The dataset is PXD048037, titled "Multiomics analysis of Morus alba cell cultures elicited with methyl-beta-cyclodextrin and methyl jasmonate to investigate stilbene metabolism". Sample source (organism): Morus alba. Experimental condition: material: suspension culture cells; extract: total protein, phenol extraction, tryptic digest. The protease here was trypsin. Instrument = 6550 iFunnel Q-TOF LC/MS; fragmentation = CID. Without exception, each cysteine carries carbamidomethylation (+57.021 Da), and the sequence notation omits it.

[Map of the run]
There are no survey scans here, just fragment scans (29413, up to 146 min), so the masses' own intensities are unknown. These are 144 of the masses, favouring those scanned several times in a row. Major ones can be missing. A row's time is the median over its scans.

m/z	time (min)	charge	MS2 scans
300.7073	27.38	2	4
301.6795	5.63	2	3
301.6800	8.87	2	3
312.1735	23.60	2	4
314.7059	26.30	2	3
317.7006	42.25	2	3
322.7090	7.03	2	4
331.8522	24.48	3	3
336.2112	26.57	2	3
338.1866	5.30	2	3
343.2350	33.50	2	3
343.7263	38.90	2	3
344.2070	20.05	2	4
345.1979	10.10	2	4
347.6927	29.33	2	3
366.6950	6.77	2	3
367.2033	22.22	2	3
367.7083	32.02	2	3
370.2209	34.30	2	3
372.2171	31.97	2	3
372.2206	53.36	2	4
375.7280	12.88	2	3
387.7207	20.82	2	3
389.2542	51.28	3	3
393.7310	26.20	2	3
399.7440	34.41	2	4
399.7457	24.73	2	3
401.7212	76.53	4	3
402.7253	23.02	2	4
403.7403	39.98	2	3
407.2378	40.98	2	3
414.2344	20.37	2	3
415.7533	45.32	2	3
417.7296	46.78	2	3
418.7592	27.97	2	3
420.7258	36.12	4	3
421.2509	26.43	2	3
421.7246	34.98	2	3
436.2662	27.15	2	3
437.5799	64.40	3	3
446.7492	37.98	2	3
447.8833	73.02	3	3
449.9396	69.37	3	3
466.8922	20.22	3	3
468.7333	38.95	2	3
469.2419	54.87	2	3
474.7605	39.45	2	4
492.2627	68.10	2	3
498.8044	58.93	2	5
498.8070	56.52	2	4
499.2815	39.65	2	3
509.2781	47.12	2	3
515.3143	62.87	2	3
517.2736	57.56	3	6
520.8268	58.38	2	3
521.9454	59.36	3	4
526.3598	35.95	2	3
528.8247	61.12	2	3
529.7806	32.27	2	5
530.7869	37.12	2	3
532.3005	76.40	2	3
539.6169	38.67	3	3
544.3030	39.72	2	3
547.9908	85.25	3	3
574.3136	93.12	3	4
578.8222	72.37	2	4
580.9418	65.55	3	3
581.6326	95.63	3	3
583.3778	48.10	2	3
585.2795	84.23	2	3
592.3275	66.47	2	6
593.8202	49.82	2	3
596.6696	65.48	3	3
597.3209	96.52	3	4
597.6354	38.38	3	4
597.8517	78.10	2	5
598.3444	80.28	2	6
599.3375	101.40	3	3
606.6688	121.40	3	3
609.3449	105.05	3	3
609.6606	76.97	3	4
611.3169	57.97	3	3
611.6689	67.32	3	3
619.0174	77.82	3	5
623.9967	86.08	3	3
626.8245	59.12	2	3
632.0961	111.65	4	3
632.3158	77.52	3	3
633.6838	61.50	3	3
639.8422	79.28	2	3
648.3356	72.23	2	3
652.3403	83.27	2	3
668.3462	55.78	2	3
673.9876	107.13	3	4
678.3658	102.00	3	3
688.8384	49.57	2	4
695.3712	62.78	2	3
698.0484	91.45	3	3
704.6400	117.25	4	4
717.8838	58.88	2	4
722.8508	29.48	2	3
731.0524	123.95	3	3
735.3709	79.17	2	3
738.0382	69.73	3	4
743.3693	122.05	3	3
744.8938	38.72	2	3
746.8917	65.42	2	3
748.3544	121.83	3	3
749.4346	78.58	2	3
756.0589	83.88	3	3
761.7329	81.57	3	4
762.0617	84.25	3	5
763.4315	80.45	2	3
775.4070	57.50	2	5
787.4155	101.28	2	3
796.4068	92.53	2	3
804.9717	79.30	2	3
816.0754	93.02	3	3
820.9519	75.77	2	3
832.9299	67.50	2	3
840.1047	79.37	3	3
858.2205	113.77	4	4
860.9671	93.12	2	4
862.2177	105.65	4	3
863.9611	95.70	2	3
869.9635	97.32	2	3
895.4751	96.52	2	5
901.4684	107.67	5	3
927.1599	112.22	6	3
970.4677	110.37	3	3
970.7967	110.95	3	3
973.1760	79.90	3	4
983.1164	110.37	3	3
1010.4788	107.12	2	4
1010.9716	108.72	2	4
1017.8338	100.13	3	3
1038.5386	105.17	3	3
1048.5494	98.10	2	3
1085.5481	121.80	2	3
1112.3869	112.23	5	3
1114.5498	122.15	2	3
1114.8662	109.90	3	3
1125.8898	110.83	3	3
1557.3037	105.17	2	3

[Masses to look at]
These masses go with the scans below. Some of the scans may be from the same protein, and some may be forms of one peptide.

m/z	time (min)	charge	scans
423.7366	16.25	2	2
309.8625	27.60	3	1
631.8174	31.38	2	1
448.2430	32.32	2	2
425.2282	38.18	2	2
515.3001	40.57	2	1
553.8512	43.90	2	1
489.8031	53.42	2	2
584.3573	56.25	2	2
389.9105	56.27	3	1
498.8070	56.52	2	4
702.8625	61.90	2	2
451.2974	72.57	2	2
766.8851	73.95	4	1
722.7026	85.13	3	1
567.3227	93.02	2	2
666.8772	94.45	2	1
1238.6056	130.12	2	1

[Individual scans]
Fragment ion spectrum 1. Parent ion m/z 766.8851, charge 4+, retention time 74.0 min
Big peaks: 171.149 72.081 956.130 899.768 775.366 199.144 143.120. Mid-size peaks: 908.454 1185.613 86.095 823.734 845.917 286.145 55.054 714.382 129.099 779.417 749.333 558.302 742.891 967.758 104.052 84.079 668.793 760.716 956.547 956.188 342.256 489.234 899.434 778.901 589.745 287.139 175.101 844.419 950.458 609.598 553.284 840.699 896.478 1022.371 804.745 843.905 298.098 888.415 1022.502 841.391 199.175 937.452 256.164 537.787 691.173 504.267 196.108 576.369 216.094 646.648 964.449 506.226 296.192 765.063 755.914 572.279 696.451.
Match: VVGIDLGTTNSAVGAMEGGKPTIVTNAEGQR with a sodium ion in place of a proton (+21.982 Da) (unlocalised) [0.40]; or other [0.60]
From: Stromal 70 kDa heat shock-related protein (L484_002330, W9R0D5, Morus notabilis), if the peptide is right
Assignments: 72.081 = Imm-V, 86.095 = Imm-L/I, 104.052 = Imm-M, 171.149 = a2, 199.144 = b2, 256.164 = b3, 286.145 = y2-17, 489.234 = y4, 714.382 = y14^2+, 775.366 = y7, 778.901 = y15^2+, 844.419 = y16^2+, 899.434 = y27^3+, 908.454 = y18^2+, 956.130 = y29^3+, 1185.613 = y11

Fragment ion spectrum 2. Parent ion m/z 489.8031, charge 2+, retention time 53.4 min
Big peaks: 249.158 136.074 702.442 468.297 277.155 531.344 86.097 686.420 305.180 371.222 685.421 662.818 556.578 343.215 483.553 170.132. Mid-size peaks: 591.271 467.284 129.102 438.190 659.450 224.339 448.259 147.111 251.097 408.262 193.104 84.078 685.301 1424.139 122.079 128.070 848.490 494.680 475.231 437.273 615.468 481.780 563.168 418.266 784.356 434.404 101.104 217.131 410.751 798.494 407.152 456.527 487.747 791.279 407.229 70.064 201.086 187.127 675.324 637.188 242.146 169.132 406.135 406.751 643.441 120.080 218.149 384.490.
Match: YIK(+43.01)LLSAK [0.90]
From: Translationally-controlled tumor protein homolog (L484_023512, W9RVE9, Morus notabilis)
Assignments: 86.097 = Imm-L/I, 129.102 = y1-18, 136.074 = Imm-Y, 147.111 = y1, 218.149 = y2, 249.158 = a2, 277.155 = b2, 305.180 = y3, 343.215 = y6-17^2+, 418.266 = y4, 448.259 = b3, 531.344 = y5, 685.421 = y6-17, 702.442 = y6, 798.494 = y7-17

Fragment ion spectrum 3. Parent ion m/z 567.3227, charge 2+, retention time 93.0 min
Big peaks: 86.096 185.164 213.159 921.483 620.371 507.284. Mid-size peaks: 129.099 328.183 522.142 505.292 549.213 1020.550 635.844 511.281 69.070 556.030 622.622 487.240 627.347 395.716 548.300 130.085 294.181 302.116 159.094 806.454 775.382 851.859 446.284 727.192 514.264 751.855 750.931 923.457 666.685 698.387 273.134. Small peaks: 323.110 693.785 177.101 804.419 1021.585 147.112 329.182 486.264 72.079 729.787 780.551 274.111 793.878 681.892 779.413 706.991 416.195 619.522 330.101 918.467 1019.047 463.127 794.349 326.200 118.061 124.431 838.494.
Match: IVDWLAAAFK [0.99]
From: Stromal 70 kDa heat shock-related protein (L484_002330, W9R0D5, Morus notabilis)
Assignments: 72.079 = Imm-V, 86.096 = Imm-L/I, 130.085 = y1-17, 147.112 = y1, 159.094 = Imm-W, 185.164 = a2, 213.159 = b2, 294.181 = y2, 328.183 = b3, 507.284 = y5, 514.264 = b4, 620.371 = y6, 627.347 = b5, 698.387 = b6, 806.454 = y7, 921.483 = y8, 1020.550 = y9

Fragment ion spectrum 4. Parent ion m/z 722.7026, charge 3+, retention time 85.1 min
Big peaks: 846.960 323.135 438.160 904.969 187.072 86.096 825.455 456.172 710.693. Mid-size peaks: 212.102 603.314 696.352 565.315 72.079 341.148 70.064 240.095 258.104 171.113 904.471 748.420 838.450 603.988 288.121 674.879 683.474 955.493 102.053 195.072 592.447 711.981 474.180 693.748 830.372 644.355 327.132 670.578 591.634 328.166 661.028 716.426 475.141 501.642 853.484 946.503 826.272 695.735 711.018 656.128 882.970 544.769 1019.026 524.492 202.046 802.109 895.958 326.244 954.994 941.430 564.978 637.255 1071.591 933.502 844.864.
Match: EGATDPTFIYFAHGLKEVK(+43.01) [0.35]; or EGATDPTFIYFAHGLK(+43.01)EVK [0.05]; or other [0.60]
From: Translationally-controlled tumor protein homolog (L484_023512, W9RVE9, Morus notabilis), if the peptide is right
Assignments for the leading candidate: 70.064 = Imm-P, 72.079 = Imm-V, 86.096 = Imm-L/I, 187.072 = b2, 240.095 = b3-18, 258.104 = b3, 341.148 = b4-18, 456.172 = b5-18, 474.180 = b5, 716.426 = y6, 838.450 = y14-17^2+, 846.960 = y14^2+, 853.484 = y7, 895.958 = y15-17^2+, 904.471 = y15^2+, 954.994 = y16^2+, 955.493 = y16^2+ 13C, 1019.026 = y18^2+, 1071.591 = y9

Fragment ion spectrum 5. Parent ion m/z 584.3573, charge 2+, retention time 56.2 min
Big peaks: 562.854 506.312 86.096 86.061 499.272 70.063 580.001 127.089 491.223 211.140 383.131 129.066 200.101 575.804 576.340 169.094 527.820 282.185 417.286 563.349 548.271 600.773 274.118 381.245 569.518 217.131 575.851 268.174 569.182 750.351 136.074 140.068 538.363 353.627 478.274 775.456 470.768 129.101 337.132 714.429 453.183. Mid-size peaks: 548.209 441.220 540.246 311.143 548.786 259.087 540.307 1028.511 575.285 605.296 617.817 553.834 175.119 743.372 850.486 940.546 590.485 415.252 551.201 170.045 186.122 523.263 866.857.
Match: no peptide assigned

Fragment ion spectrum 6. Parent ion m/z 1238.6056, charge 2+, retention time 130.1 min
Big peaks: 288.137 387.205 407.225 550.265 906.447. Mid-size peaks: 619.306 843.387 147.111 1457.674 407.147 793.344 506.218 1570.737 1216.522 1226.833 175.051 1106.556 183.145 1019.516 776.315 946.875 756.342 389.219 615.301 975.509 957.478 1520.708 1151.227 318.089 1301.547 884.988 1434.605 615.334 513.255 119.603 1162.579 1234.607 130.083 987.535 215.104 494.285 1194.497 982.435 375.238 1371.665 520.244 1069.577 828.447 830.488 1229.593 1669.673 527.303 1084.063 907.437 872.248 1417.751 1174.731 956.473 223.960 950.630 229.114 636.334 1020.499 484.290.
Match: (+43.01)-MLVYQDLLSGDELLSDSFPYK [0.90]
From: Translationally-controlled tumor protein homolog (L484_023512, W9RVE9, Morus notabilis)
Assignments: 130.083 = y1-17, 147.111 = y1, 175.051 = b1, 229.114 = int. DL, 288.137 = b2, 387.205 = b3, 407.225 = y3, 506.218 = int. VYQD, 550.265 = b4, 756.342 = y6, 776.315 = b6-17, 793.344 = b6, 843.387 = y7, 906.447 = b7, 956.473 = y8, 1019.516 = b8, 1069.577 = y9, 1106.556 = b9, 1229.593 = parent-18^2+, 1457.674 = y13, 1520.708 = b13, 1570.737 = y14

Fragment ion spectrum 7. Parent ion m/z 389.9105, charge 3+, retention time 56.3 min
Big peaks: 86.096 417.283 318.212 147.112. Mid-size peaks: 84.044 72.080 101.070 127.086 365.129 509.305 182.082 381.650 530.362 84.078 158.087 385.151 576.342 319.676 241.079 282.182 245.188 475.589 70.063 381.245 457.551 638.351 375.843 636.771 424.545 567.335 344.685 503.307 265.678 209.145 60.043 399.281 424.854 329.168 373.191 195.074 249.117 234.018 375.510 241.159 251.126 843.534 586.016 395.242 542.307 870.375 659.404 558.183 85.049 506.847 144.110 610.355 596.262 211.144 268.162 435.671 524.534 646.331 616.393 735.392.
Match: IPAVQELVK(+43.01)K [0.85]; or other [0.15]
From: Stromal 70 kDa heat shock-related protein (L484_002330, W9R0D5, Morus notabilis)
Assignments: 70.063 = Imm-P, 72.080 = Imm-V, 84.044 = Imm-E-18, 86.096 = Imm-L/I, 101.070 = Imm-Q, 147.112 = y1, 209.145 = y3^2+, 211.144 = b2, 268.162 = int. PAV, 282.182 = b3, 318.212 = y2, 381.245 = b4, 417.283 = y3, 509.305 = b5, 530.362 = y4, 610.355 = a6, 638.351 = b6, 659.404 = y5

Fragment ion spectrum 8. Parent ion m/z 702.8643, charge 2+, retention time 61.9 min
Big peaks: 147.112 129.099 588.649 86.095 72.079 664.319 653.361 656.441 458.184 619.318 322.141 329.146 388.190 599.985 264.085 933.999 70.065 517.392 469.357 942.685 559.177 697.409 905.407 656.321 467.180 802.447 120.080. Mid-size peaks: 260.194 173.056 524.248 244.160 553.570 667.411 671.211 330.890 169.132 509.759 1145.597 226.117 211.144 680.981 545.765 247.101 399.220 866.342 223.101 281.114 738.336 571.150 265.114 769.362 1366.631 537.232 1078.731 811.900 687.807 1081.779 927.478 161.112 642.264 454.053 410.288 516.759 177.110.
Match: unassigned

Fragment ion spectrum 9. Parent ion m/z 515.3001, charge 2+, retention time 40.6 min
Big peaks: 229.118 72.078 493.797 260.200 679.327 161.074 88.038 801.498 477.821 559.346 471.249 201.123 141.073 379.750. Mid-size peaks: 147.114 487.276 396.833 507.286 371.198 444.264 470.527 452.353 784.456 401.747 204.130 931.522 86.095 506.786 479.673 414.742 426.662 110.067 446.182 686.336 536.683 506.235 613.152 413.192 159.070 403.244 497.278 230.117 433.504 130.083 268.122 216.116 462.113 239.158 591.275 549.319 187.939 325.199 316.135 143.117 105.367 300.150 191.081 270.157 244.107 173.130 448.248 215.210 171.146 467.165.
Match: VEAK(+43.01)LGELK [0.90]
From: Stromal 70 kDa heat shock-related protein (L484_002330, W9R0D5, Morus notabilis)
Assignments: 72.078 = Imm-V, 86.095 = Imm-L/I, 147.114 = y1, 201.123 = a2, 229.118 = b2, 260.200 = y2, 300.150 = b3, 471.249 = b4, 506.786 = parent-17^2+, 507.286 = parent-17^2+ 13C, 559.346 = y5, 784.456 = y7-17, 801.498 = y7

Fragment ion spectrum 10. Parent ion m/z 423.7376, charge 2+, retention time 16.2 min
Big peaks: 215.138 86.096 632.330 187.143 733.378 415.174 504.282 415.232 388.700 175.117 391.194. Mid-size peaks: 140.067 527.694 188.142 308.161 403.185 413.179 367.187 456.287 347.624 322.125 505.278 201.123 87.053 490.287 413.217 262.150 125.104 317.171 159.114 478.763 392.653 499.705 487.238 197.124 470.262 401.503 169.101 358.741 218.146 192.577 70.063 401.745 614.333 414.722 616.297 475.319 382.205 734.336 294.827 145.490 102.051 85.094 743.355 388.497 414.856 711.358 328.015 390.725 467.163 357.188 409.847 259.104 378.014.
Match: LTQLESR [0.99]
From: DUF1421 domain-containing protein (L484_020546, W9S8S3, Morus notabilis)
Assignments: 86.096 = Imm-L/I, 175.117 = y1, 187.143 = a2, 215.138 = b2, 262.150 = y2, 308.161 = y5-17^2+, 391.194 = y3, 415.232 = parent-17^2+, 456.287 = b4, 504.282 = y4, 614.333 = y5-18, 632.330 = y5, 733.378 = y6

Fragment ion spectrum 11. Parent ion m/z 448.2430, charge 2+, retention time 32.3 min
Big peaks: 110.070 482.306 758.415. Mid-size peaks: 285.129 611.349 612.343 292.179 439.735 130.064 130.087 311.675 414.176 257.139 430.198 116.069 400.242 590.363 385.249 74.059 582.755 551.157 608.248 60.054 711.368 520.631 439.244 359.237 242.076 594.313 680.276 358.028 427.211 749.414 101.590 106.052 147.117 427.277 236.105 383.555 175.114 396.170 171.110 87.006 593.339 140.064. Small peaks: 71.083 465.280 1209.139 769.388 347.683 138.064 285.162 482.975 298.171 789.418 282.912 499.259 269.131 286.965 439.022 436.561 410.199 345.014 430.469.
Match: HFEPPLR [0.98]
From: Hsp70-binding protein 1 (L484_009458, W9RWP5, Morus notabilis)
Assignments: 110.070 = Imm-H, 175.114 = y1, 257.139 = a2, 285.129 = b2, 385.249 = y3, 396.170 = b3-18, 414.176 = b3, 439.244 = parent-18^2+, 439.735 = parent-17^2+, 465.280 = y4-17, 482.306 = y4, 593.339 = y5-18, 594.313 = y5-17, 611.349 = y5, 758.415 = y6

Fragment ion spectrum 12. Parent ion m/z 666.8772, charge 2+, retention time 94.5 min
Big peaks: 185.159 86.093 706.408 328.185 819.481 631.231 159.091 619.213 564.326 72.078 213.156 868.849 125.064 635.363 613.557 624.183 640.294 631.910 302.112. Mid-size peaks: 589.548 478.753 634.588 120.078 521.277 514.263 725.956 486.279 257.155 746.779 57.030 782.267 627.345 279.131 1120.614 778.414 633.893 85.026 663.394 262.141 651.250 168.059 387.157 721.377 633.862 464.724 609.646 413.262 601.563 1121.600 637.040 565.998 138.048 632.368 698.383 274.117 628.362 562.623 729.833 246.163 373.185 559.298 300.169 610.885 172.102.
Against scan 3, the neutral mass is about 199.11 Da heavier. The peaks in common include that scan's b2, b3, b4, b5 and b6. Moved by the same mass: that scan's y5 to 706.408 (y6 here), y6 to 819.481 (y7 here).
Match: IVDWLAAAFK(+43.01)R [0.90]
From: Stromal 70 kDa heat shock-related protein (L484_002330, W9R0D5, Morus notabilis)
Assignments: 72.078 = Imm-V, 86.093 = Imm-L/I, 120.078 = Imm-F, 159.091 = Imm-W, 213.156 = b2, 328.185 = b3, 514.263 = b4, 564.326 = y4, 627.345 = b5, 635.363 = y5, 698.383 = b6, 706.408 = y6, 819.481 = y7

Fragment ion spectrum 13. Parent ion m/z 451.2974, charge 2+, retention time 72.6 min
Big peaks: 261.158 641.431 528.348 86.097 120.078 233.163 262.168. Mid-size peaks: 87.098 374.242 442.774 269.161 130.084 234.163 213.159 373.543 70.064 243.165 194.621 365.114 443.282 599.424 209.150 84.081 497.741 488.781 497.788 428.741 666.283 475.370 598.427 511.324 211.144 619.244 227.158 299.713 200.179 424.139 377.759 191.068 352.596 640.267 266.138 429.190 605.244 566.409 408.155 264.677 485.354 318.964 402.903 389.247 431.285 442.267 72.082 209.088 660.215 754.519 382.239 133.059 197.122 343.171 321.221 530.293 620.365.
Match: FLLPK(+43.01)LK [0.50]; or FLLPKLK(+43.01) [0.20]; or other [0.30]
From: Translationally-controlled tumor protein homolog (L484_023512, W9RVE9, Morus notabilis), if the peptide is right
Assignments for the leading candidate: 70.064 = Imm-P, 84.081 = Imm-K-17, 86.097 = Imm-L/I, 120.078 = Imm-F, 130.084 = y1-17, 211.144 = int. LP, 233.163 = a2, 261.158 = b2, 264.677 = y4^2+, 269.161 = int. PK(+43.01), 321.221 = y5^2+, 374.242 = b3, 377.759 = y6^2+, 511.324 = y4-17, 528.348 = y4, 641.431 = y5, 754.519 = y6

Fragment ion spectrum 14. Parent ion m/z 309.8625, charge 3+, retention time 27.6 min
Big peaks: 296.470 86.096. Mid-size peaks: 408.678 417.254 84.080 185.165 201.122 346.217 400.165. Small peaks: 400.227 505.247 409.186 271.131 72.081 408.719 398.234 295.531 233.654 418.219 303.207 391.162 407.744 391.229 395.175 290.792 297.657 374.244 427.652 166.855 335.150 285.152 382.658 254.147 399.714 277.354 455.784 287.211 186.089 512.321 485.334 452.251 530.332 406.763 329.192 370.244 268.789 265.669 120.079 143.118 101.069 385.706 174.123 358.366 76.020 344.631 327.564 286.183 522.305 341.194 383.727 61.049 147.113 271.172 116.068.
Match: LVGQIAK(+43.01)R [0.30]; or other [0.70]
From: Stromal 70 kDa heat shock-related protein (L484_002330, W9R0D5, Morus notabilis), if the peptide is right
Assignments: 72.081 = Imm-V, 86.096 = Imm-L/I, 101.069 = Imm-Q, 185.165 = a2, 265.669 = y4^2+, 285.152 = int. VGQ, 329.192 = y2-17, 346.217 = y2, 398.234 = b4, 400.227 = y3-17, 407.744 = y7^2+, 417.254 = y3, 512.321 = y4-18, 530.332 = y4

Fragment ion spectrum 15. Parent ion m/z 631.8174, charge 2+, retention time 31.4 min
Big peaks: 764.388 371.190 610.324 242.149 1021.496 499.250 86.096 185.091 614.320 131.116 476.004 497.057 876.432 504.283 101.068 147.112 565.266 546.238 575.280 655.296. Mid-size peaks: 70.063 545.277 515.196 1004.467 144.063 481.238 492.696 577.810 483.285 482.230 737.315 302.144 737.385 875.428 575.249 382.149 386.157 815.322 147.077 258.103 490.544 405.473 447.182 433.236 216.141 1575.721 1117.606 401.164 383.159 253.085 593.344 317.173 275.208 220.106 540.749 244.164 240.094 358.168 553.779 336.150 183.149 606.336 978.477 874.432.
Match: LQEQPSFDK(+43.01)K [0.50]; or LQEQPSFDKK(+43.01) [0.05]; or other [0.45]
From: Translationally-controlled tumor protein homolog (L484_023512, W9RVE9, Morus notabilis), if the peptide is right
Assignments for the leading candidate: 70.063 = Imm-P, 86.096 = Imm-L/I, 147.112 = y1, 242.149 = b2, 371.190 = b3, 433.236 = y3, 481.238 = b4-18, 482.230 = b4-17, 499.250 = b4, 575.280 = y9^2+, 764.388 = y6, 874.432 = y7-18, 875.428 = y7-17, 1004.467 = y8-17, 1021.496 = y8

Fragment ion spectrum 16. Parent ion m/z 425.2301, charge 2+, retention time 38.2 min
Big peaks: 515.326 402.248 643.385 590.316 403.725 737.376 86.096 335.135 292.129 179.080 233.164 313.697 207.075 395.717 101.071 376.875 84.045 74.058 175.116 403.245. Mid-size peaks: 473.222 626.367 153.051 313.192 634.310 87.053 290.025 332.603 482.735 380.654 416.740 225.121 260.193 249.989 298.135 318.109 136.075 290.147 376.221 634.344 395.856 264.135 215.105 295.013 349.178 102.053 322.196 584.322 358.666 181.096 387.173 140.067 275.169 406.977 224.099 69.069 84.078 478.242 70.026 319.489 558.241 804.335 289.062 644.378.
Match: no peptide assigned

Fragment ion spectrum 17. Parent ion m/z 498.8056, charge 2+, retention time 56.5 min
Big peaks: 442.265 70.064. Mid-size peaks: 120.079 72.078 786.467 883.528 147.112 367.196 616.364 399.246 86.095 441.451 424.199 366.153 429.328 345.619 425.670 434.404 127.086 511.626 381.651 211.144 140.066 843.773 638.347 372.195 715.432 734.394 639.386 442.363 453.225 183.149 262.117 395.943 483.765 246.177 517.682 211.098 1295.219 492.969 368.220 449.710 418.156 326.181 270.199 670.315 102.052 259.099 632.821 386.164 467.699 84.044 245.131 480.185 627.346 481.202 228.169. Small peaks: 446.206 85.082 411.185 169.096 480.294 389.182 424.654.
Relative to scan 7, the neutral mass is about 171.11 Da lighter. Shared peaks include that scan's b2, b6 and y1. Moved by the same mass: that scan's y3 to 246.177 (y2 here).
Match: IPAVQELVK [0.99]
From: Stromal 70 kDa heat shock-related protein (L484_002330, W9R0D5, Morus notabilis)
Assignments: 70.064 = Imm-P, 72.078 = Imm-V, 84.044 = Imm-E-18, 86.095 = Imm-L/I, 147.112 = y1, 169.096 = int. PA, 183.149 = a2, 211.144 = b2, 228.169 = y2-18, 246.177 = y2, 442.265 = y8^2+, 616.364 = y5, 638.347 = b6, 715.432 = y6, 734.394 = b7-17, 786.467 = y7, 883.528 = y8

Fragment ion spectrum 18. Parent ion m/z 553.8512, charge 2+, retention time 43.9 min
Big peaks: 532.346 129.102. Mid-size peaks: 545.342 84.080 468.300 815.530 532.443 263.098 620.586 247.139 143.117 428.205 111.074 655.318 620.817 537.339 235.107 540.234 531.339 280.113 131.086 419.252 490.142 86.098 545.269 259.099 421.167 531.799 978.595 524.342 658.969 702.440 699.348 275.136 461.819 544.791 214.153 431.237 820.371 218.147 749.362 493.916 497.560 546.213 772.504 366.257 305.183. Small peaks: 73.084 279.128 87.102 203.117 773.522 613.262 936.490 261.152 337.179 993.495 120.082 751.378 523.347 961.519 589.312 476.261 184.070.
Match: KYIK(+43.01)LLSAK [0.40]; or other [0.60]
From: Translationally-controlled tumor protein homolog (L484_023512, W9RVE9, Morus notabilis), if the peptide is right
Assignments: 84.080 = Imm-K-17, 86.098 = Imm-L/I, 129.102 = y1-18, 218.147 = y2, 275.136 = b2-17, 305.183 = y3, 531.339 = y5, 545.342 = parent-17^2+, 702.440 = y6, 815.530 = y7, 978.595 = y8

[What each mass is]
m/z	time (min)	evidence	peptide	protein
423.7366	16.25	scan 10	LTQLESR	DUF1421 domain-containing protein (W9S8S3)
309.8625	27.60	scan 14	LVGQIAK(+43.01)R (only a guess)	Stromal 70 kDa heat shock-related protein (W9R0D5), if the peptide is right
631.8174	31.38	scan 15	LQEQPSFDK(+43.01)K (uncertain)	Translationally-controlled tumor protein homolog (W9RVE9), if the peptide is right
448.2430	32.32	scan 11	HFEPPLR	Hsp70-binding protein 1 (W9RWP5)
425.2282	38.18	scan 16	unlabelled	-
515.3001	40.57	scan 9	VEAK(+43.01)LGELK	Stromal 70 kDa heat shock-related protein (W9R0D5)
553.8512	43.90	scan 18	KYIK(+43.01)LLSAK (only a guess)	Translationally-controlled tumor protein homolog (W9RVE9), if the peptide is right
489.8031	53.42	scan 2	YIK(+43.01)LLSAK	Translationally-controlled tumor protein homolog (W9RVE9)
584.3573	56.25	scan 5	unlabelled	-
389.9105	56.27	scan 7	IPAVQELVK(+43.01)K	Stromal 70 kDa heat shock-related protein (W9R0D5)
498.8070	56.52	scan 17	IPAVQELVK	Stromal 70 kDa heat shock-related protein (W9R0D5)
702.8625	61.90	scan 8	unlabelled	-
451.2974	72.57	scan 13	FLLPK(+43.01)LK (only a guess)	Translationally-controlled tumor protein homolog (W9RVE9), if the peptide is right
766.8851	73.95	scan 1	VVGIDLGTTNSAVGAMEGGKPTIVTNAEGQR, carrying a sodium ion in place of a proton (+21.982 Da) at an undetermined site (only a guess)	Stromal 70 kDa heat shock-related protein (W9R0D5), if the peptide is right
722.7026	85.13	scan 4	EGATDPTFIYFAHGLKEVK(+43.01) (only a guess)	Translationally-controlled tumor protein homolog (W9RVE9), if the peptide is right
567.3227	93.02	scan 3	IVDWLAAAFK	Stromal 70 kDa heat shock-related protein (W9R0D5)
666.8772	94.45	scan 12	IVDWLAAAFK(+43.01)R	Stromal 70 kDa heat shock-related protein (W9R0D5)
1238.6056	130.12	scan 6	(+43.01)-MLVYQDLLSGDELLSDSFPYK	Translationally-controlled tumor protein homolog (W9RVE9)

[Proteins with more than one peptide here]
- Scans 2 and 6: 2 peptides of Translationally-controlled tumor protein homolog (L484_023512, W9RVE9, Morus notabilis). These scans cover residues 1-21 and 94-101 of its 168 residues. Scans 4, 13, 15 and 18 may belong here too.
- Scans 3, 7, 9, 12 and 17: 5 peptides of Stromal 70 kDa heat shock-related protein (L484_002330, W9R0D5, Morus notabilis). These scans cover residues 296-306, 406-415 and 625-633 of its 707 residues. Scans 1 and 14 may belong here too.